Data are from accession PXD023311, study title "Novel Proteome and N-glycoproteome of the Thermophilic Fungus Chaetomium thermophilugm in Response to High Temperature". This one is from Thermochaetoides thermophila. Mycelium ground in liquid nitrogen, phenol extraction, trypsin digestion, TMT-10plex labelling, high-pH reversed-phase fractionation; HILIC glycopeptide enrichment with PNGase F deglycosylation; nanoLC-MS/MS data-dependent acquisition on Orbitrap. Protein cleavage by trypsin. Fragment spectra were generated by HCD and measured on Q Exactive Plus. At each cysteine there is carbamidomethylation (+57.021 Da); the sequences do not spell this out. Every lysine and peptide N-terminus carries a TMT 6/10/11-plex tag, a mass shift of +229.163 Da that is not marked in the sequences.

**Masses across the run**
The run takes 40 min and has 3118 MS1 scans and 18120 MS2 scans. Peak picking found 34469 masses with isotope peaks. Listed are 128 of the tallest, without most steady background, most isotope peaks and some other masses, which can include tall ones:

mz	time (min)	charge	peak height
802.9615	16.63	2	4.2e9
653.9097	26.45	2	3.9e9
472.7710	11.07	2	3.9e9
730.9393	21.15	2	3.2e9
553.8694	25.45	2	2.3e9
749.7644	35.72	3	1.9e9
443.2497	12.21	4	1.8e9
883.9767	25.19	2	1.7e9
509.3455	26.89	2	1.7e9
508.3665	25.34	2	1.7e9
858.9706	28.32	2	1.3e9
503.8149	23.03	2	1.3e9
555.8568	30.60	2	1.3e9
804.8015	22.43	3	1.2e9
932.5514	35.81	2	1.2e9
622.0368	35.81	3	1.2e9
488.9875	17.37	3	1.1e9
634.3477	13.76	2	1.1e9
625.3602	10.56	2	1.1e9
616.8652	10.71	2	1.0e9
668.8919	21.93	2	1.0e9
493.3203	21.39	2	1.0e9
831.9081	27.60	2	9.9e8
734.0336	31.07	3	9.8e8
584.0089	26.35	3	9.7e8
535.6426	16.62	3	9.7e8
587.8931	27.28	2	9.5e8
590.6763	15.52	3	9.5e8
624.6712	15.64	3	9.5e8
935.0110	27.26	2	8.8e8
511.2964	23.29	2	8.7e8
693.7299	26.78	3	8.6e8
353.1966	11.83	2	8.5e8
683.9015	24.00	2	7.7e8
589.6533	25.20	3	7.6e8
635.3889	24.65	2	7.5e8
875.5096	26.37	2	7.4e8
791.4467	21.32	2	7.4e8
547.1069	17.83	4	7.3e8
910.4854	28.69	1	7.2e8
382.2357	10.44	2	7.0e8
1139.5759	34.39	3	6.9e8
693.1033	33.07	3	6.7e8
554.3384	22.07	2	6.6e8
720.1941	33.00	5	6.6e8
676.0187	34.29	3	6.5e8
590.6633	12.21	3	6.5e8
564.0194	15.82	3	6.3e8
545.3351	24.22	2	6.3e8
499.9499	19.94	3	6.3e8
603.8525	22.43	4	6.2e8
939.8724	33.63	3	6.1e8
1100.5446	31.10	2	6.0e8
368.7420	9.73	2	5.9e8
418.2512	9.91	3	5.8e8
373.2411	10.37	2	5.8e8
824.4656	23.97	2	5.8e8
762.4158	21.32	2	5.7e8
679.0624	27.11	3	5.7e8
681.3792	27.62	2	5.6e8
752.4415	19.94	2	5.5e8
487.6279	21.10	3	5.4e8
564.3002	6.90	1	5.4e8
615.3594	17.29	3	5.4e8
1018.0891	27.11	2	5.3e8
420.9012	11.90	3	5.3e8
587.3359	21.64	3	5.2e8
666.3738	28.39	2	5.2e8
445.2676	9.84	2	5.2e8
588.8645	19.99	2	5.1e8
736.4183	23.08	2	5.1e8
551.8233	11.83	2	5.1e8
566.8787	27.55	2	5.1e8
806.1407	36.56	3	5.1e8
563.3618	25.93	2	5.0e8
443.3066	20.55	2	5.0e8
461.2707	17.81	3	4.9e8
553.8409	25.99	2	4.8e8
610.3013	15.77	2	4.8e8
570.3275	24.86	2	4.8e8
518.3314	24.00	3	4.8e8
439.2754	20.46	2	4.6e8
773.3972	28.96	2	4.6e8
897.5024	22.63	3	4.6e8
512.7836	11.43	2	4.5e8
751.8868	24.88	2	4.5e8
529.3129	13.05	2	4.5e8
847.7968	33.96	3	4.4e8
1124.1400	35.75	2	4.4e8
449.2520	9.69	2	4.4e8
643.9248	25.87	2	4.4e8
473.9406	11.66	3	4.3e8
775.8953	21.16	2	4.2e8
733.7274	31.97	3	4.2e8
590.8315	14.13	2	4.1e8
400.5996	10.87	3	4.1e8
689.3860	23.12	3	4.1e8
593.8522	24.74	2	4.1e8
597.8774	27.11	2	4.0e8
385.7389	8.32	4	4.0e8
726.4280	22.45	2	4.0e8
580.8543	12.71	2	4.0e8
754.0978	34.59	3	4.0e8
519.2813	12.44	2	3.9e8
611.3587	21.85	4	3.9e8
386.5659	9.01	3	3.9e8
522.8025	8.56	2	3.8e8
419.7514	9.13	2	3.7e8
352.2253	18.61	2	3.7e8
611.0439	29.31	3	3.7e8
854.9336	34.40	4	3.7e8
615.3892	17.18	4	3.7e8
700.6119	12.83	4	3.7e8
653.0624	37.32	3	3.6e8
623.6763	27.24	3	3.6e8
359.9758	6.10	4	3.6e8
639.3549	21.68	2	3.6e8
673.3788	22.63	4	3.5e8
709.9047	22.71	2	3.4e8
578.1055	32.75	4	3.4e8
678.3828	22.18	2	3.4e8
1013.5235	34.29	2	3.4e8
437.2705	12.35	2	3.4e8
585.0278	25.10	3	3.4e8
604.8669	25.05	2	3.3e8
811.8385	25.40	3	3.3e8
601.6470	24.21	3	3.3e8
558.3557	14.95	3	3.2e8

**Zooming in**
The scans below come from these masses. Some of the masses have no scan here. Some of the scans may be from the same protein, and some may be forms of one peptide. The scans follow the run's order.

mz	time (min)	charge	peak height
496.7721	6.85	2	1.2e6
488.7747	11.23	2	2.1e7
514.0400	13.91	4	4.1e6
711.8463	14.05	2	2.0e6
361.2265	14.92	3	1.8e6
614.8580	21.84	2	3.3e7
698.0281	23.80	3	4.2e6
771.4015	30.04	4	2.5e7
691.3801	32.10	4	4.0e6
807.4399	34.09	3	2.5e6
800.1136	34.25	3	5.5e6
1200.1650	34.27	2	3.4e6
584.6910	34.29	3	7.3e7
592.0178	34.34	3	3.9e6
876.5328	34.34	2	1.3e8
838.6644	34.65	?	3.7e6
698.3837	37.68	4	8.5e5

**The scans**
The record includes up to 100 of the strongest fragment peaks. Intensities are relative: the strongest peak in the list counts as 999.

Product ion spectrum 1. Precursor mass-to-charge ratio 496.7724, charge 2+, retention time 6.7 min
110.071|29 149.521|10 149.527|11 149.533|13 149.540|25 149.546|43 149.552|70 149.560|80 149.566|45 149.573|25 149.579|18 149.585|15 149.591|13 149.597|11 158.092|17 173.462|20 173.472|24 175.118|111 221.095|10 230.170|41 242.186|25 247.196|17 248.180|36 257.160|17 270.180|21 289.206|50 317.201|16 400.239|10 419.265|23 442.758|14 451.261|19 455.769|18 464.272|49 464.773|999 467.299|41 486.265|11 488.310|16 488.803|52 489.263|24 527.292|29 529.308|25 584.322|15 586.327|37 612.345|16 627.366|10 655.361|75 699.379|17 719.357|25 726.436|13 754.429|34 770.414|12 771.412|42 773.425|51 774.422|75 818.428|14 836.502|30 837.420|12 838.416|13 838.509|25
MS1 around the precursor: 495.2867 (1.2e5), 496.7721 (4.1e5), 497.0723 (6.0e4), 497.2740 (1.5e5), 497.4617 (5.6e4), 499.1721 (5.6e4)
Ranking: {"SM[+15.9949]PSAVR": "good, 90%"}
Source protein: Sulfite reductase [NADPH] flavoprotein component-like protein (CTHT_0043350, G0S8T8, Chaetomium thermophilum)
Peak identities: 158.09 y1-17 | 175.12 y1 | 230.17 tag ion | 257.16 y2-17 | 289.21 a1 | 317.20 b1 | 400.24 b2-64 | 464.77 parent-64^2 | 529.31 y5 | 584.32 b4-64 | 612.35 y6-64 | 655.36 b5-64 | 719.36 b5 | 754.43 b6-64 | 818.43 b6

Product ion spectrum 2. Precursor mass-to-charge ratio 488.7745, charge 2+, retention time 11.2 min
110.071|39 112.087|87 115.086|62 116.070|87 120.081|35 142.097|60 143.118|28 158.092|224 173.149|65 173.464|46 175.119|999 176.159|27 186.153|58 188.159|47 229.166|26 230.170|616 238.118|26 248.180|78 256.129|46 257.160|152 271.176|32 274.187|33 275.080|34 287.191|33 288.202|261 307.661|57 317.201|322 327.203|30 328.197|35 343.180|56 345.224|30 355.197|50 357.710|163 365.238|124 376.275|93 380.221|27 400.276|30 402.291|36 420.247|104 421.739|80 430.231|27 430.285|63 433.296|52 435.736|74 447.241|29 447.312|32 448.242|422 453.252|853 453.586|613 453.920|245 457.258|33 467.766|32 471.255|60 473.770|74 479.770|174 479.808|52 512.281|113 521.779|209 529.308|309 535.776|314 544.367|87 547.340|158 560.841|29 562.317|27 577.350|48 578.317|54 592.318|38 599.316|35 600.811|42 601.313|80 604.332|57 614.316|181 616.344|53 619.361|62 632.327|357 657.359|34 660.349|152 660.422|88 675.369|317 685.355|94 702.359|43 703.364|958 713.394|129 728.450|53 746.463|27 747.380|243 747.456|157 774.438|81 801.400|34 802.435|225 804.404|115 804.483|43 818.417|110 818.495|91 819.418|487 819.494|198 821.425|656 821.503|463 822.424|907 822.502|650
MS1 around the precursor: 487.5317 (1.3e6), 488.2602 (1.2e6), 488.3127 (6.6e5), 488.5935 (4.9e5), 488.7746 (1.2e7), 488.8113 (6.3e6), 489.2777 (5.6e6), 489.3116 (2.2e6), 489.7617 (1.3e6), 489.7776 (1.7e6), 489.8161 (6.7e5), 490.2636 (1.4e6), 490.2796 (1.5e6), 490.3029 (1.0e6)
Relative to scan 1, this peptide measures about 16.00 Da lighter. The peaks in common include scan 1's b1, y1 and y5. Moved by the same mass: scan 1's b5 to 703.36, b6 to 802.44.
Ranking: {"SMPSAVR": "good, 95%"}
Source protein: Sulfite reductase [NADPH] flavoprotein component-like protein (CTHT_0043350, G0S8T8, Chaetomium thermophilum)
Peak identities: 112.09 R-17 immonium | 158.09 y1-17 | 175.12 y1 | 230.17 tag ion | 238.12 internal PSA-18 | 256.13 internal PSA | 257.16 y2-17 | 274.19 y2 | 317.20 b1 | 328.20 y3-17 | 345.22 y3 | 355.20 internal PSAV | 420.25 a2 | 430.23 b2-18 | 448.24 b2 | 479.77 parent-18^2 | 512.28 y5-17 | 529.31 y5 | 604.33 a4 | 614.32 b4-18 | 632.33 b4 | 660.35 y6 | 675.37 a5 | 685.36 b5-18 | 703.36 b5 | 774.44 a6 | 802.44 b6

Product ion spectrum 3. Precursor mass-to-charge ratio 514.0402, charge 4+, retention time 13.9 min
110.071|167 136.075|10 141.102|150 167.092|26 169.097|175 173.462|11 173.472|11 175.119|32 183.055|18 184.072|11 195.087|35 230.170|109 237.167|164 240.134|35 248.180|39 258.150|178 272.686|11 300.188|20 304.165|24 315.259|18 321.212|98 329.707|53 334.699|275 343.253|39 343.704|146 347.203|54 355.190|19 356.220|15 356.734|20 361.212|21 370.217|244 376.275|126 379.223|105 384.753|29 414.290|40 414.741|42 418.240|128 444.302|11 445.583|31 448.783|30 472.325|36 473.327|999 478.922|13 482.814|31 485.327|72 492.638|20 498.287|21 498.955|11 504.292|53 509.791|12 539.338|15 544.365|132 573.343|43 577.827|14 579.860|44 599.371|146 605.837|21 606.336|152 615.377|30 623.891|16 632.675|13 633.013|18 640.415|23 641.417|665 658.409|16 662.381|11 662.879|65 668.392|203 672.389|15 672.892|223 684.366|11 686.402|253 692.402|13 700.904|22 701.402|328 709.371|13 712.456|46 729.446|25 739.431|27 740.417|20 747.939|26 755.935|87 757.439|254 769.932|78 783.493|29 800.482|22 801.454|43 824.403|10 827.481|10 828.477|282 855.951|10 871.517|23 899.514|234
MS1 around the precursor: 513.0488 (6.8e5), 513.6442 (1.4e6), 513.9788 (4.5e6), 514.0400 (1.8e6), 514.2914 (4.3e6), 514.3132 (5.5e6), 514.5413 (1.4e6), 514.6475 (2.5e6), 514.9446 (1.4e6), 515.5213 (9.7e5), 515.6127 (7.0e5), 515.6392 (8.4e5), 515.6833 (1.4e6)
Ranking: {"ITELDKAN[+0.9840]GHPAATR": "firm, 99%"}
Source protein: SGNH hydrolase-type esterase domain-containing protein (CTHT_0024070, G0S548, Chaetomium thermophilum)
Peak identities: 110.07 H immonium | 175.12 y1 | 230.17 tag ion | 258.15 y5^2 | 315.26 a1 | 343.25 b1 | 347.20 y3 | 355.19 y7^2 | 418.24 y4 | 444.30 b2 | 573.34 b3 | 579.86 b6^2 | 615.38 b7^2 | 672.89 b8^2 | 684.37 y11^2 | 692.40 b9-18^2 | 701.40 b9^2 | 709.37 y7 | 769.93 b10^2 | 801.45 b5 | 824.40 y8 | 855.95 y14^2

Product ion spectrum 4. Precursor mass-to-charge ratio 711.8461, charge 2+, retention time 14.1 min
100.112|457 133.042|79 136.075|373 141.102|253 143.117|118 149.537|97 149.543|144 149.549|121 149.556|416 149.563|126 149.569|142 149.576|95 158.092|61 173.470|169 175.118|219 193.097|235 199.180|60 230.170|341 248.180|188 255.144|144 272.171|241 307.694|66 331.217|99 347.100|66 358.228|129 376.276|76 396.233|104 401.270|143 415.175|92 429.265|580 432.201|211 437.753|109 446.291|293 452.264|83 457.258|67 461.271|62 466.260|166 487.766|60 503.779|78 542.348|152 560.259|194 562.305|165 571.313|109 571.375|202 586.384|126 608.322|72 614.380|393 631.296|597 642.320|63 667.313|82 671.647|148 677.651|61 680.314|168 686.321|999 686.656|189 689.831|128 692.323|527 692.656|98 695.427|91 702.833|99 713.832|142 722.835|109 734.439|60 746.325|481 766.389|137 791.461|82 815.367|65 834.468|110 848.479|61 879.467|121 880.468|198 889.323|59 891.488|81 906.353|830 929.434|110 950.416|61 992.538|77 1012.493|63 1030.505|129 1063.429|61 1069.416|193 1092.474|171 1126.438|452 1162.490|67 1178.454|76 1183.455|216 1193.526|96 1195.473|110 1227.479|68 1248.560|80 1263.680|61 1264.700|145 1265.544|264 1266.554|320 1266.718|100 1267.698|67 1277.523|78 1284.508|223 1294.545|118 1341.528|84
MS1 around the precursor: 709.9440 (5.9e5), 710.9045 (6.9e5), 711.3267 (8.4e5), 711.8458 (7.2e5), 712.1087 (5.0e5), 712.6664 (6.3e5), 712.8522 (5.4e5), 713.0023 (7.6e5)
Ranking: {"TYNASYTMSR": "good, 90%"}
Source protein: DNA topoisomerase I (CTHT_0057730, G0SCM2, Chaetomium thermophilum)
Peak identities: 136.08 Y immonium | 158.09 y1-17 | 175.12 y1 | 230.17 tag ion | 331.22 b1 | 608.32 b3 | 702.83 parent-18^2 | 766.39 b5 | 815.37 y7 | 1012.49 b7-18 | 1030.51 b7 | 1092.47 y9 | 1248.56 b9

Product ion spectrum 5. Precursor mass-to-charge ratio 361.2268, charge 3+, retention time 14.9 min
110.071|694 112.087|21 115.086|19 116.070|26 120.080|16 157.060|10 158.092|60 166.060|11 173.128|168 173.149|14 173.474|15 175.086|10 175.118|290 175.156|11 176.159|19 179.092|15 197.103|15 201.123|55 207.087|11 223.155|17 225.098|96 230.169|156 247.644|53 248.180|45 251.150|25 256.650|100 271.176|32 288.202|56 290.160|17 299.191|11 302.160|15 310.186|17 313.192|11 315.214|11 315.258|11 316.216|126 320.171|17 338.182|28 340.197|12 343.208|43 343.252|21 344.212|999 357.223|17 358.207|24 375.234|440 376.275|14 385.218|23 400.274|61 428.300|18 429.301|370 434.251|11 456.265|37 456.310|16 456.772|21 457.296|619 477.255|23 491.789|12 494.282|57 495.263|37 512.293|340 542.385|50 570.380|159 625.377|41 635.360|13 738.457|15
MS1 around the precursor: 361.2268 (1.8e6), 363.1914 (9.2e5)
Ranking: {"NLLHSIR": "firm, 99%"}
Source protein: fumarate hydratase (CTHT_0012530, G0S168, Chaetomium thermophilum)
Peak identities: 110.07 H immonium | 112.09 R-17 immonium | 158.09 y1-17 | 173.13 internal SI-28 | 175.12 y1 | 197.10 internal HS-28 | 201.12 internal SI | 207.09 internal HS-18 | 223.16 internal LH-28 | 225.10 internal HS | 230.17 tag ion | 247.64 y4-18^2 | 251.15 internal LH | 256.65 y4^2 | 271.18 y2-17 | 288.20 y2 | 313.19 y5^2 | 316.22 a1 | 320.17 internal LHS-18 | 338.18 internal LHS | 344.21 b1 | 357.22 y3-18 | 358.21 y3-17 | 375.23 y3 | 429.30 a2 | 457.30 b2 | 494.28 y4-18 | 495.26 y4-17 | 512.29 y4 | 542.39 a3 | 570.38 b3 | 625.38 y5 | 738.46 y6

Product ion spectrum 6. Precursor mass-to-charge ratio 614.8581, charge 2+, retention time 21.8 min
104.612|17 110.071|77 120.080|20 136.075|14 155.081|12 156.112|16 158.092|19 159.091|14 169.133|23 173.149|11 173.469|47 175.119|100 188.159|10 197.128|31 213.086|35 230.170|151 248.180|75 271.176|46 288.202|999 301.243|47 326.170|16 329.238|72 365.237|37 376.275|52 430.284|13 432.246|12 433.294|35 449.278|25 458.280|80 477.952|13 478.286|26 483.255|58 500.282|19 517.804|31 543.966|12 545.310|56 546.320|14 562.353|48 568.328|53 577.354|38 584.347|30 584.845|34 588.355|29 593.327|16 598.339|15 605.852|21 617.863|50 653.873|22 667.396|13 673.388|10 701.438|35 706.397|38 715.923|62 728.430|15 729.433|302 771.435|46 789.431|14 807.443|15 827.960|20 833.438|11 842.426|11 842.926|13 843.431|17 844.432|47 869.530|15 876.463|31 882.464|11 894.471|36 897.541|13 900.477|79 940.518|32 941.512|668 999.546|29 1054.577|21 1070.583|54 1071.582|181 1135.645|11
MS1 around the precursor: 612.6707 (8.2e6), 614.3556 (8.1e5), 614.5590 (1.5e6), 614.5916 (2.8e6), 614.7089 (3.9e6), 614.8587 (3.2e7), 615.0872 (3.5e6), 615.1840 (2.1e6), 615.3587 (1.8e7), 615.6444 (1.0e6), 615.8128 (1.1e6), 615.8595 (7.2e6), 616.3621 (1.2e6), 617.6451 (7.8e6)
Ranking: {"VESALPDLR": "good, 85%"}
Source protein: fumarate hydratase (CTHT_0012530, G0S168, Chaetomium thermophilum)
Peak identities: 158.09 y1-17 | 175.12 y1 | 213.09 internal PD | 230.17 tag ion | 271.18 y2-17 | 288.20 y2 | 301.24 a1 | 326.17 internal LPD | 329.24 b1 | 430.28 a2 | 458.28 b2 | 483.26 y4-17 | 500.28 y4 | 545.31 b3 | 598.34 b4-18 | 605.85 parent-18^2 | 701.44 a5 | 729.43 b5 | 771.44 y7 | 882.46 y8-18 | 900.48 y8 | 941.51 b7

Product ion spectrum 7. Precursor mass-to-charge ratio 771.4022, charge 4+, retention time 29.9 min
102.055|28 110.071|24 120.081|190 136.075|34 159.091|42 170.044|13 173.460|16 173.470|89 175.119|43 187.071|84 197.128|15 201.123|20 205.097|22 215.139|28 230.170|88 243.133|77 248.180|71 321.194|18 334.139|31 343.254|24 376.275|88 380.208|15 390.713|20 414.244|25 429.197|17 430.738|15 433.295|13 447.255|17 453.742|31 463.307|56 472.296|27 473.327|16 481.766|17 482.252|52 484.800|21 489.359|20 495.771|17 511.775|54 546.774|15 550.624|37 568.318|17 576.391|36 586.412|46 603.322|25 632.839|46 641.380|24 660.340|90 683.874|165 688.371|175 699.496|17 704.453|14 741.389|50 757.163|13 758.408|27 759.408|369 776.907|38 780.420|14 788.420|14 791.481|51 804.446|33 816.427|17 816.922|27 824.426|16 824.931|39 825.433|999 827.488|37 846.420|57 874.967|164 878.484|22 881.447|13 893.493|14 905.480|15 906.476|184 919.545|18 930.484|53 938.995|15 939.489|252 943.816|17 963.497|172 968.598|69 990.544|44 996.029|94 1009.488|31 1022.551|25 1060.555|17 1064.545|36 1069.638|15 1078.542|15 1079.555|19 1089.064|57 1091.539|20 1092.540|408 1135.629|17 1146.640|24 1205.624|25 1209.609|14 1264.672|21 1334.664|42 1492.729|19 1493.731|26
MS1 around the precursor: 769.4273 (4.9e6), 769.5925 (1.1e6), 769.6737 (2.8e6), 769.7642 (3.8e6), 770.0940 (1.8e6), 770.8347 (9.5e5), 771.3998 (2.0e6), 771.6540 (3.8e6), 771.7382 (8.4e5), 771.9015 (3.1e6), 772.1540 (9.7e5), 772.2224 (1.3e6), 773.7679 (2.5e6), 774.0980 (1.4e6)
Ranking: {"IETDAFGEIEVPADKYWGAQTQR": "firm, 99%"}
Source protein: fumarate hydratase (CTHT_0012530, G0S168, Chaetomium thermophilum)
Peak identities: 102.06 E immonium | 120.08 F immonium | 136.08 Y immonium | 159.09 W immonium | 175.12 y1 | 187.07 internal DA | 197.13 internal VP | 205.10 internal FG | 215.14 internal EI-28 | 230.17 tag ion | 243.13 internal EI | 334.14 internal DAF | 343.25 b1 | 429.20 internal GEIE | 472.30 b2 | 550.62 y12^3 | 603.32 y5 | 641.38 internal PADK | 660.34 y6 | 683.87 y9^2 | 688.37 b4 | 741.39 y10^2 | 759.41 b5 | 776.91 y11^2 | 804.45 internal PADKY | 816.43 y12-18^2 | 816.92 y12-17^2 | 825.43 y12^2 | 846.42 y7 | 874.97 y13^2 | 878.48 a6 | 906.48 b6 | 930.48 y14-18^2 | 939.49 y14^2 | 963.50 b7 | 996.03 y15^2 | 1009.49 y8 | 1060.56 y16^2 | 1064.55 a8 | 1089.06 y17^2 | 1092.54 b8 | 1205.62 b9 | 1334.66 b10

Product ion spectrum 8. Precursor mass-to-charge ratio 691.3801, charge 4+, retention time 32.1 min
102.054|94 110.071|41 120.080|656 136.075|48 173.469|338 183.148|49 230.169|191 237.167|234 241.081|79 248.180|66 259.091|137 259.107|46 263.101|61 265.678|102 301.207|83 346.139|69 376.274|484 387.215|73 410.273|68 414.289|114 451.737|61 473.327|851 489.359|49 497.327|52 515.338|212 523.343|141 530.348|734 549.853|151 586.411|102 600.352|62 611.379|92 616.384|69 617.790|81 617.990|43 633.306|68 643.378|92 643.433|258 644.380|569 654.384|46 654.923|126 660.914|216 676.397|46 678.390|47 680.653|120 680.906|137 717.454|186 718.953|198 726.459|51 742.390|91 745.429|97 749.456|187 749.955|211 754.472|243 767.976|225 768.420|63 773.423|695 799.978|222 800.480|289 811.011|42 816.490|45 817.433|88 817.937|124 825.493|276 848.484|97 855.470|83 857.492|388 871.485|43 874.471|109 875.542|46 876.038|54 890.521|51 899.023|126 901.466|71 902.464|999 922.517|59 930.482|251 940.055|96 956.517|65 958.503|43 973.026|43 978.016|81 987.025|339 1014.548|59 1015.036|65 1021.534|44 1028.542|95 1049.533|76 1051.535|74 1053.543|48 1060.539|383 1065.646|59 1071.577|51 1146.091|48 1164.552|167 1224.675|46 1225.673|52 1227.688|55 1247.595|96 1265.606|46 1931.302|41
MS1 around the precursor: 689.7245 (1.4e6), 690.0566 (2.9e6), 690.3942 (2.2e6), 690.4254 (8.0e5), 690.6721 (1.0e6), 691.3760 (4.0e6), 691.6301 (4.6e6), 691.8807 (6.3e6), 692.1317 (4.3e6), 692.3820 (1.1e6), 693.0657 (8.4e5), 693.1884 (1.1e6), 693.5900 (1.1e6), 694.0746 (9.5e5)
Ranking: {"ALTEEEFDTLVRPELM[+15.9949]IGPK": "firm, 99%"}
Source protein: fumarate hydratase (CTHT_0012530, G0S168, Chaetomium thermophilum)
Peak identities: 102.05 E immonium | 120.08 F immonium | 230.17 tag ion | 237.17 y2^2 | 241.08 internal EE-18 | 259.09 internal EE | 263.10 internal FD | 265.68 y3^2 | 301.21 b1 | 376.27 y1 | 414.29 b2 | 473.33 y2 | 497.33 b3-18 | 515.34 b3 | 530.35 y3 | 611.38 y9-64^2 | 616.38 a4 | 643.38 y9^2 | 643.43 y4 | 644.38 b4 | 717.45 y11-64^2 | 745.43 a5 | 749.46 y11^2 | 749.96 y11^2 M+1 | 767.98 y12-64^2 | 773.42 b5 | 799.98 y12^2 | 800.48 y12^2 M+1 | 817.43 b12^2 | 817.94 b12^2 M+1 | 825.49 y13-64^2 | 848.48 y13-18^2 | 857.49 y13^2 | 874.47 a6 | 902.46 b6 | 922.52 y14-17^2 | 930.48 b14^2 | 978.02 b15-18^2 | 987.03 b15^2 | 1021.53 a7 | 1049.53 b7 | 1051.54 b16-18^2 | 1060.54 b16^2 | 1065.65 y8-64 | 1164.55 b8 | 1247.60 b9-18 | 1265.61 b9

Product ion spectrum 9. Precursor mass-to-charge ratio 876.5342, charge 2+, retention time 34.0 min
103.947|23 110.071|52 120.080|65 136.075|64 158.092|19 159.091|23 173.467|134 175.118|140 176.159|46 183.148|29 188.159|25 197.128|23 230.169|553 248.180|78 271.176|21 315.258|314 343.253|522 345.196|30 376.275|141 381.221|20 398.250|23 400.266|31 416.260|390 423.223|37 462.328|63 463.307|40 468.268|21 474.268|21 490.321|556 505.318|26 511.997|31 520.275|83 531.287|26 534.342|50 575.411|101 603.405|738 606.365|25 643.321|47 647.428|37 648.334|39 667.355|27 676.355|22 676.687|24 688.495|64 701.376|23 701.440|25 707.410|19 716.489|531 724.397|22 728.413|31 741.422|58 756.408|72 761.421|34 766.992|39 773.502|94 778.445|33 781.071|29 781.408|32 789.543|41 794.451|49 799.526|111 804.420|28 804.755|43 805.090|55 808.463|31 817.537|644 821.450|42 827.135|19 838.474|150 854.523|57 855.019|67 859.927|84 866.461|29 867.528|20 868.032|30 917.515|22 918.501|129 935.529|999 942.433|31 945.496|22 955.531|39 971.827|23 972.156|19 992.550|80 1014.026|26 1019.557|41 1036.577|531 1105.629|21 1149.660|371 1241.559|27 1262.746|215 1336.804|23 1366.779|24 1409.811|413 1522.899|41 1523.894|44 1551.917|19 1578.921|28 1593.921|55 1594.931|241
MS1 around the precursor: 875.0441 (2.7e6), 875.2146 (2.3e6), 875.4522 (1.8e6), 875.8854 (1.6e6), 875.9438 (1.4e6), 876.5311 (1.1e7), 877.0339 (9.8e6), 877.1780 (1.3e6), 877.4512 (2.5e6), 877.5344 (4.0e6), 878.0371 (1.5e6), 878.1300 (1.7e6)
Ranking: {"IFLITPPPLDQIR": "firm, 99%"}
Source protein: SGNH hydrolase-type esterase domain-containing protein (CTHT_0024070, G0S548, Chaetomium thermophilum)
Peak identities: 120.08 F immonium | 158.09 y1-17 | 175.12 y1 | 230.17 tag ion | 271.18 y2-17 | 315.26 a1 | 343.25 b1 | 398.25 y3-18 | 416.26 y3 | 423.22 internal PPLD | 462.33 a2 | 468.27 y8^2 | 490.32 b2 | 520.28 internal PPPLD | 531.29 y4 | 575.41 a3 | 603.41 b3 | 648.33 internal PPPLDQ | 688.50 a4 | 716.49 b4 | 724.40 y6-17 | 741.42 y6 | 789.54 a5 | 799.53 b5-18 | 817.54 b5 | 821.45 y7-17 | 838.47 y7 | 867.53 parent-18^2 | 868.03 parent-18^2 M+1 | 917.52 y8-18 | 918.50 y8-17 | 935.53 y8 | 1019.56 y9-17 | 1036.58 y9 | 1149.66 y10 | 1262.75 y11 | 1336.80 b10 | 1409.81 y12

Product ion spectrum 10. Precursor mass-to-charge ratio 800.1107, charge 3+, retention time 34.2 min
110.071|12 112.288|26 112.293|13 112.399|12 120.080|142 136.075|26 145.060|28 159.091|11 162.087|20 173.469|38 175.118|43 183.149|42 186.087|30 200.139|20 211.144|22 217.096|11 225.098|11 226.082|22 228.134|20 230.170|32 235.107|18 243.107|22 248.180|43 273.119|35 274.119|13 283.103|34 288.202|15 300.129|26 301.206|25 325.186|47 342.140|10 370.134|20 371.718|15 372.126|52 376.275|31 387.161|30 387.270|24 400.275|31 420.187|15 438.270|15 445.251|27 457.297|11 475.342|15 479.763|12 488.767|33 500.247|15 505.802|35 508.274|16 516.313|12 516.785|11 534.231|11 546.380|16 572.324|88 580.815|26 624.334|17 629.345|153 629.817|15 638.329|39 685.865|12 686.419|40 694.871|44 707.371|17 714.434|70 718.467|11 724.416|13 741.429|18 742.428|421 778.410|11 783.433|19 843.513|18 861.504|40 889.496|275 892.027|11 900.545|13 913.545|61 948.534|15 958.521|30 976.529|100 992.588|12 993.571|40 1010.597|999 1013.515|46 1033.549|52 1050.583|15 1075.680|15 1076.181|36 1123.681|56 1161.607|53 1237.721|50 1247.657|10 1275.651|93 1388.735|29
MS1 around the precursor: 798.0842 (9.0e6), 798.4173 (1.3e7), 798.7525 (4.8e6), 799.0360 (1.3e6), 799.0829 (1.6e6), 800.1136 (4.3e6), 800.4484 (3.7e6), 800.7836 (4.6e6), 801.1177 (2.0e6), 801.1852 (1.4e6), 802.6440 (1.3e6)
Ranking: {"AVGDGLFSGQNIPLNLGEVLR": "firm, 99%"}
Source protein: Transmembrane 9 superfamily member (CTHT_0030340, G0S3R4, Chaetomium thermophilum)
Peak identities: 120.08 F immonium | 145.06 internal SG | 175.12 y1 | 183.15 internal IP-28 | 186.09 internal GQ | 200.14 internal NI-28 | 211.14 internal IP | 217.10 internal FS-18 | 228.13 internal NI | 230.17 tag ion | 235.11 internal FS | 243.11 internal QN | 273.12 internal SGQ | 288.20 y2 | 300.13 internal GQN | 301.21 b1 | 325.19 internal NIP | 387.16 internal SGQN | 387.27 y3 | 400.28 b2 | 420.19 internal FSGQ | 438.27 internal NIPL | 457.30 b3 | 505.80 y9^2 | 516.31 y4 | 572.32 b4 | 624.33 internal PLNLGE | 629.35 b5 | 686.42 y6 | 714.43 a6 | 724.42 b6-18 | 742.43 b6 | 783.43 y7-17 | 861.50 a7 | 889.50 b7 | 913.55 y8 | 948.53 a8 | 958.52 b8-18 | 976.53 b8 | 992.59 y9-18 | 993.57 y9-17 | 1010.60 y9 | 1033.55 b9 | 1123.68 y10 | 1161.61 b10 | 1237.72 y11 | 1247.66 a11 | 1275.65 b11 | 1388.74 b12

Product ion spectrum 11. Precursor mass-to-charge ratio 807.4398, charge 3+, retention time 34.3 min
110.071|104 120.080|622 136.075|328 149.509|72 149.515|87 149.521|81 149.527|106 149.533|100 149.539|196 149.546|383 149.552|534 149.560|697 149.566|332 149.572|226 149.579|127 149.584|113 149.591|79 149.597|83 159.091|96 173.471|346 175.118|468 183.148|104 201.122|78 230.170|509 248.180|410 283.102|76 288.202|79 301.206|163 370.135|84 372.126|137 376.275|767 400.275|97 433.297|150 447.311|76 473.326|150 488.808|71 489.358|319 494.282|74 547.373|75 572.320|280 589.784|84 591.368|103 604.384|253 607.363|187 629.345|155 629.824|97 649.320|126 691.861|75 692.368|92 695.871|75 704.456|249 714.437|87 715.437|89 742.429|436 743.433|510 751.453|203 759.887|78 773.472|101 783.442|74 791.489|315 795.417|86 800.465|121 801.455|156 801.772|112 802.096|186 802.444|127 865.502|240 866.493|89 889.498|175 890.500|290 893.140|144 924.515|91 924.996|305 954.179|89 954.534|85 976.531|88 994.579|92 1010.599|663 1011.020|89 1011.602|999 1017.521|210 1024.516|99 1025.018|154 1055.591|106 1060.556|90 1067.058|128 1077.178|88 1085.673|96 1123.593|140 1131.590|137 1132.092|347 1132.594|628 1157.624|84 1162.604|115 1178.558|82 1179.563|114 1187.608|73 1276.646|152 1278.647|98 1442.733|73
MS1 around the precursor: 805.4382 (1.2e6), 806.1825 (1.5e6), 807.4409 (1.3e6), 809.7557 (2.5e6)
Ranking: no confident match

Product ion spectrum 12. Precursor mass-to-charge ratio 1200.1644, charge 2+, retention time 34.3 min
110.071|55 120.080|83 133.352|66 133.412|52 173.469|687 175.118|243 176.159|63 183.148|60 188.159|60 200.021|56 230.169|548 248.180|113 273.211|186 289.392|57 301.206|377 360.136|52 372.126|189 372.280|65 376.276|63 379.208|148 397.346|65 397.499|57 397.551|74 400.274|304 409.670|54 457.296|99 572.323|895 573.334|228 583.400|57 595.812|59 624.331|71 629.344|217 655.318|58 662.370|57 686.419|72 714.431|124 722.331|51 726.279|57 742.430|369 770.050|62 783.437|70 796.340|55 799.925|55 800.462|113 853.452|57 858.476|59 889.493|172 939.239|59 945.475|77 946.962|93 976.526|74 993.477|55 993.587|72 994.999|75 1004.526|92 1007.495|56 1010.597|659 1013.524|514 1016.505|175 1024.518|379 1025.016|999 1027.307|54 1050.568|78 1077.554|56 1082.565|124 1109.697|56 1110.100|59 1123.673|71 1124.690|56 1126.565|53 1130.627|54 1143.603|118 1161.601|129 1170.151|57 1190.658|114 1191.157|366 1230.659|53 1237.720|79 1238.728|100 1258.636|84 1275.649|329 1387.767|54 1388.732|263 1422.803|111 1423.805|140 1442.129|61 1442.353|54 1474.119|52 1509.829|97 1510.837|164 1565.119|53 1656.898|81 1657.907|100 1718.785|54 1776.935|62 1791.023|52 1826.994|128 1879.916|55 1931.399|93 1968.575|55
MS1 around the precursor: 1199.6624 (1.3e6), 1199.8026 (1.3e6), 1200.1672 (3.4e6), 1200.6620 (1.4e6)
Ranking: {"AVGDGLFSGQNIPLNLGEVLR with an M+1 precursor": "firm, 99%"}
Source protein: Transmembrane 9 superfamily member (CTHT_0030340, G0S3R4, Chaetomium thermophilum)
Peak identities: 120.08 F immonium | 175.12 y1 | 230.17 tag ion | 273.21 a1 | 301.21 b1 | 372.28 a2 | 400.27 b2 | 457.30 b3 | 572.32 b4 | 573.33 y5 | 624.33 internal PLNLGE | 629.34 b5 | 686.42 y6 | 714.43 a6 | 742.43 b6 | 783.44 y7-17 | 800.46 y7 | 889.49 b7 | 976.53 b8 | 1010.60 y9 | 1123.67 y10 | 1143.60 b10-18 | 1161.60 b10 | 1190.66 parent-18^2 | 1191.16 parent-17^2 | 1237.72 y11 | 1238.73 y11 M+1 | 1275.65 b11 | 1388.73 b12 | 1422.80 y13 | 1423.81 y13 M+1 | 1509.83 y14 | 1510.84 y14 M+1 | 1656.90 y15 | 1657.91 y15 M+1 | 1826.99 y17

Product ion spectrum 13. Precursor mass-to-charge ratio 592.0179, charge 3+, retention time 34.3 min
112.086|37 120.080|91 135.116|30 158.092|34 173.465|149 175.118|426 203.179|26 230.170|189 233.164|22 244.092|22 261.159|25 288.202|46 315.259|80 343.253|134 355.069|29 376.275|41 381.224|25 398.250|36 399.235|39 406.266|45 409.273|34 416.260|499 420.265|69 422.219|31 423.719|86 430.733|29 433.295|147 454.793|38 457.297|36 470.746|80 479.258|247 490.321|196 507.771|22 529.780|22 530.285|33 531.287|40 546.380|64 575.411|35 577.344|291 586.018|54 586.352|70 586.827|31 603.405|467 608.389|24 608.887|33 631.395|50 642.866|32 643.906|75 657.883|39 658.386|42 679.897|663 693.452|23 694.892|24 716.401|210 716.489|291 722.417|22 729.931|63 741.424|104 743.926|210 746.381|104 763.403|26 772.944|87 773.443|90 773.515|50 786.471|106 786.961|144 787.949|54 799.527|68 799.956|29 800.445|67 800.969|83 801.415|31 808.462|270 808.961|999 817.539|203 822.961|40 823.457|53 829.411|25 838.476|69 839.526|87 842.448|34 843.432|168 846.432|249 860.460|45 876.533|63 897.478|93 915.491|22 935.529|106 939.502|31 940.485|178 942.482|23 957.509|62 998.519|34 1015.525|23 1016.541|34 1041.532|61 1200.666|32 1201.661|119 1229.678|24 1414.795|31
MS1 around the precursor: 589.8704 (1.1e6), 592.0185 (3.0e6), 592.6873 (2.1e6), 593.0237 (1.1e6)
Compared with scan 9, this peptide measures about 21.98 Da heavier. Recurring here: scan 9's b1, b2, b3, b4, b5, y1 and y3. Moved by the same mass, divided by the ion's charge: that scan's y6 to 763.40, y7 to 860.46, y8 to 957.51, y8^2 to 479.26.
Ranking: {"IFLITPPPLDQIR plus a sodium ion in place of a proton (+21.982 Da), site not determined": "good, 90%"}
Source protein: SGNH hydrolase-type esterase domain-containing protein (CTHT_0024070, G0S548, Chaetomium thermophilum)
Peak identities: 112.09 R-17 immonium | 120.08 F immonium | 158.09 y1-17 | 175.12 y1 | 230.17 tag ion | 233.16 internal FL-28 | 261.16 internal FL | 288.20 y2 | 315.26 a1 | 343.25 b1 | 398.25 y3-18 | 399.24 y3-17 | 416.26 y3 | 422.22 y7-17^2 | 430.73 y7^2 | 470.75 y8-17^2 | 479.26 y8^2 | 490.32 b2 | 529.78 y9^2 | 575.41 a3 | 586.02 parent-18^3 | 586.35 parent-18^3 M+1 | 603.41 b3 | 642.87 y11^2 | 716.40 y12^2 | 716.49 b4 | 746.38 y6-17 | 763.40 y6 | 799.53 b5-18 | 817.54 b5 | 842.45 y7-18 | 843.43 y7-17 | 860.46 y7 | 939.50 y8-18 | 940.49 y8-17 | 957.51 y8 | 1041.53 y9-17

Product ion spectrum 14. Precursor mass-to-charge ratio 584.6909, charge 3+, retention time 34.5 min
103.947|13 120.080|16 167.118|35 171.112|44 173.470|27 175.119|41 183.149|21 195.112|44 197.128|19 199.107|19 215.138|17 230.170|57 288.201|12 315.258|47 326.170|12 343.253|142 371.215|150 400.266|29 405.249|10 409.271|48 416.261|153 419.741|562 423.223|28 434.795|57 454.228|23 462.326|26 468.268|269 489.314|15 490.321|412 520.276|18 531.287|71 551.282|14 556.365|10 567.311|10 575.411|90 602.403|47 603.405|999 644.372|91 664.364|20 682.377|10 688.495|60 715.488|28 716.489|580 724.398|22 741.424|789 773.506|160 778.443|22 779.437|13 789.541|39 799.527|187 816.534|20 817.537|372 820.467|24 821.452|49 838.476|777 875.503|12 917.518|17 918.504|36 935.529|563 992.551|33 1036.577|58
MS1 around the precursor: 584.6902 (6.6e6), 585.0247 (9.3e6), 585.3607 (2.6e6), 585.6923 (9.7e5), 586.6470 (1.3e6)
The same neutral mass as scan 9, at another charge and at about the same time. The peaks in common include scan 9's y1, y3, y4, y6, y7, y8, y8^2 and y9.
Ranking: {"IFLITPPPLDQIR": "firm, 99%"}
Source protein: SGNH hydrolase-type esterase domain-containing protein (CTHT_0024070, G0S548, Chaetomium thermophilum)
Peak identities: 120.08 F immonium | 167.12 internal PP-28 | 171.11 internal TP-28 | 175.12 y1 | 195.11 internal PP | 197.13 internal IT-18 | 199.11 internal TP | 215.14 internal IT | 230.17 tag ion | 288.20 y2 | 315.26 a1 | 326.17 internal PLD | 343.25 b1 | 371.22 y6^2 | 405.25 internal PPPL | 416.26 y3 | 419.74 y7^2 | 423.22 internal PPLD | 454.23 internal PLDQ | 462.33 a2 | 468.27 y8^2 | 490.32 b2 | 520.28 internal PPPLD | 531.29 y4 | 551.28 internal PPLDQ | 567.31 internal PLDQI | 575.41 a3 | 603.41 b3 | 644.37 y5 | 664.36 internal PPLDQI | 688.50 a4 | 716.49 b4 | 724.40 y6-17 | 741.42 y6 | 789.54 a5 | 799.53 b5-18 | 817.54 b5 | 820.47 y7-18 | 821.45 y7-17 | 838.48 y7 | 917.52 y8-18 | 918.50 y8-17 | 935.53 y8 | 1036.58 y9

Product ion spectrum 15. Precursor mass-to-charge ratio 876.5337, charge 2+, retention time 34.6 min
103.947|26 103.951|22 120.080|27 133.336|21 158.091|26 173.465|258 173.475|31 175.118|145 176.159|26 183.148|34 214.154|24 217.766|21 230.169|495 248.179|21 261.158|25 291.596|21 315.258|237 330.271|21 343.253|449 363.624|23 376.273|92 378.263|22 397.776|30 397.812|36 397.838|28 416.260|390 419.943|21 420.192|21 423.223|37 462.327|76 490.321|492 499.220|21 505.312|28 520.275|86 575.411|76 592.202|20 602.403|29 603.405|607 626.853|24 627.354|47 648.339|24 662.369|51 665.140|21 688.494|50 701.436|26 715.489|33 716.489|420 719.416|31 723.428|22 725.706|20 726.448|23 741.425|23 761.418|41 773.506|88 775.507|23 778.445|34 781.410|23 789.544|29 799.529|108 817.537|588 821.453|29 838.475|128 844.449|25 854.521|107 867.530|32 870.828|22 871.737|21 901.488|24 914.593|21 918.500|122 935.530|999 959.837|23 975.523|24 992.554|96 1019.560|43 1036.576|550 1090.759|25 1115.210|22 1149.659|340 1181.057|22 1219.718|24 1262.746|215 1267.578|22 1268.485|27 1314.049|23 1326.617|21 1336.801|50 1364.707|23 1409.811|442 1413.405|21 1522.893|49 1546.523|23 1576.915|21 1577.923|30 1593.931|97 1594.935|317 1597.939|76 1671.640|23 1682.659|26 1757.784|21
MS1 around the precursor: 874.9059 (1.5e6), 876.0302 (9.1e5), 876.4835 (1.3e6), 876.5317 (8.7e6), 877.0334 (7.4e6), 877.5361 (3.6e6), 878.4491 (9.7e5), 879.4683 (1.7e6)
The same precursor as scan 9. The peaks in common include that scan's y3, y6, y7, y8, y9, y10, y11 and y12.
Ranking: {"IFLITPPPLDQIR": "firm, 99%"}
Source protein: SGNH hydrolase-type esterase domain-containing protein (CTHT_0024070, G0S548, Chaetomium thermophilum)
Peak identities: 120.08 F immonium | 158.09 y1-17 | 175.12 y1 | 230.17 tag ion | 261.16 internal FL | 315.26 a1 | 343.25 b1 | 416.26 y3 | 423.22 internal PPLD | 462.33 a2 | 490.32 b2 | 520.28 internal PPPLD | 575.41 a3 | 603.41 b3 | 688.49 a4 | 716.49 b4 | 741.43 y6 | 789.54 a5 | 799.53 b5-18 | 817.54 b5 | 821.45 y7-17 | 838.48 y7 | 867.53 parent-18^2 | 914.59 b6 | 918.50 y8-17 | 935.53 y8 | 1036.58 y9 | 1149.66 y10 | 1262.75 y11 | 1336.80 b10 | 1409.81 y12

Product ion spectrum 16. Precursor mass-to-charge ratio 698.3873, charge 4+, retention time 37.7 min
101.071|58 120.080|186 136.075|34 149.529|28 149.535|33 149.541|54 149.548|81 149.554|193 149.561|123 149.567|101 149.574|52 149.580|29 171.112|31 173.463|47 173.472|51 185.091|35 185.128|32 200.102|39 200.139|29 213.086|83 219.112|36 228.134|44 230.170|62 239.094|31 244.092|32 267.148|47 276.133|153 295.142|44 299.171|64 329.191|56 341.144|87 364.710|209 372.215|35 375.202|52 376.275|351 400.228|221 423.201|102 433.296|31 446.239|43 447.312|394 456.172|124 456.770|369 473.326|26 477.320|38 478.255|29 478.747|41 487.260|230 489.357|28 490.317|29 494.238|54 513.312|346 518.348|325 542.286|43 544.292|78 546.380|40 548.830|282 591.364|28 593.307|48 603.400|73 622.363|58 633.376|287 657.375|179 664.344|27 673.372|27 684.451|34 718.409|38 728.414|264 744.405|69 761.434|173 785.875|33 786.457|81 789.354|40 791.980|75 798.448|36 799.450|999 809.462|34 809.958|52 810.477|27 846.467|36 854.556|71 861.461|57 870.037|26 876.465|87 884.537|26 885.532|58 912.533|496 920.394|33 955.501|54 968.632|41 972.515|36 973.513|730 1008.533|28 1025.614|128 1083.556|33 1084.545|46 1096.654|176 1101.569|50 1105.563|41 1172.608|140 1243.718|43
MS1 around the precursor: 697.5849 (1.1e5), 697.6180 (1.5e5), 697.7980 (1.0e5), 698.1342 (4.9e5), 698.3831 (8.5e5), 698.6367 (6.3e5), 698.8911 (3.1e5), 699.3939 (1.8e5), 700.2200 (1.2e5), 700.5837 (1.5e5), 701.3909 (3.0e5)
Ranking: {"NAELAAILAFFQVAQPDQDAAK with an M+1 precursor": "firm, 99%"}
Source protein: Sulfite reductase [NADPH] flavoprotein component-like protein (CTHT_0043350, G0S8T8, Chaetomium thermophilum)
Peak identities: 101.07 Q immonium | 120.08 F immonium | 171.11 internal VA | 185.09 internal PD-28 | 185.13 internal LA | 200.10 internal AQ | 200.14 internal QV-28 | 213.09 internal PD | 219.11 internal AF | 228.13 internal QV | 230.17 tag ion | 244.09 internal DQ | 267.15 internal FF-28 | 276.13 internal FQ | 295.14 internal FF | 299.17 internal QVA | 341.14 internal QPD | 372.22 y5-18^2 | 375.20 internal FQV | 376.28 y1 | 423.20 internal FFQ | 446.24 internal FQVA | 447.31 y2 | 456.17 internal PDQD | 478.26 y7-18^2 | 478.75 y7-17^2 | 487.26 y7^2 | 494.24 internal AFFQ | 518.35 y3 | 542.29 y8-18^2 | 544.29 b3 | 633.38 y4 | 657.38 b4 | 728.41 b5 | 744.41 y5-17 | 761.43 y5 | 799.45 b6 | 876.47 y6 | 884.54 a7 | 912.53 b7 | 955.50 y7-18 | 973.51 y7 | 1025.61 b8 | 1083.56 y8-18 | 1084.55 y8-17 | 1096.65 b9 | 1101.57 y8 | 1172.61 y9 | 1243.72 b10

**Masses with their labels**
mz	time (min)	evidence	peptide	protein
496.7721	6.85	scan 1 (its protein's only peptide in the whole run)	SM[+15.9949]PSAVR	Sulfite reductase [NADPH] flavoprotein component-like protein (G0S8T8) (rests on one peptide)
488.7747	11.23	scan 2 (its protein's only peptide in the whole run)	SMPSAVR	Sulfite reductase [NADPH] flavoprotein component-like protein (G0S8T8) (rests on one peptide)
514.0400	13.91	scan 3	ITELDKAN[+0.9840]GHPAATR	SGNH hydrolase-type esterase domain-containing protein (G0S548)
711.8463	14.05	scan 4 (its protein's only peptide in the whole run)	TYNASYTMSR	DNA topoisomerase I (G0SCM2) (rests on one peptide)
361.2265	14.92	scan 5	NLLHSIR	fumarate hydratase (G0S168)
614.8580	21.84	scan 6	VESALPDLR	fumarate hydratase (G0S168)
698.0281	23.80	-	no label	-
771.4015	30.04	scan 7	IETDAFGEIEVPADKYWGAQTQR	fumarate hydratase (G0S168)
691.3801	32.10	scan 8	ALTEEEFDTLVRPELM[+15.9949]IGPK	fumarate hydratase (G0S168)
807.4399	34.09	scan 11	no label	-
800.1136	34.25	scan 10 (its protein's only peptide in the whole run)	AVGDGLFSGQNIPLNLGEVLR	Transmembrane 9 superfamily member (G0S3R4) (rests on one peptide)
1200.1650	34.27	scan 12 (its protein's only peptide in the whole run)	AVGDGLFSGQNIPLNLGEVLR with an M+1 precursor	Transmembrane 9 superfamily member (G0S3R4) (rests on one peptide)
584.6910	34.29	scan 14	IFLITPPPLDQIR	SGNH hydrolase-type esterase domain-containing protein (G0S548)
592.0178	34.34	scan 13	IFLITPPPLDQIR with a sodium ion in place of a proton (+21.982 Da) (unlocalised)	SGNH hydrolase-type esterase domain-containing protein (G0S548)
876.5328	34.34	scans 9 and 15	IFLITPPPLDQIR	SGNH hydrolase-type esterase domain-containing protein (G0S548)
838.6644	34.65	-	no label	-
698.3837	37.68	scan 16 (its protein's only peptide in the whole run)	NAELAAILAFFQVAQPDQDAAK with an M+1 precursor	Sulfite reductase [NADPH] flavoprotein component-like protein (G0S8T8) (rests on one peptide)

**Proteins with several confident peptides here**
- Scans 1, 2 and 16: 2 peptides of Sulfite reductase [NADPH] flavoprotein component-like protein (CTHT_0043350, G0S8T8, Chaetomium thermophilum). These scans cover residues 535-556 and 1294-1300 of its 1530 residues.
- Scans 3, 9, 13, 14 and 15: 2 peptides of SGNH hydrolase-type esterase domain-containing protein (CTHT_0024070, G0S548, Chaetomium thermophilum). These scans cover residues 121-148 of its 272 residues.
- Scans 5, 6, 7 and 8: 4 peptides of fumarate hydratase (CTHT_0012530, G0S168, Chaetomium thermophilum). These scans cover residues 80-102, 292-300, 445-451 and 521-540 of its 544 residues.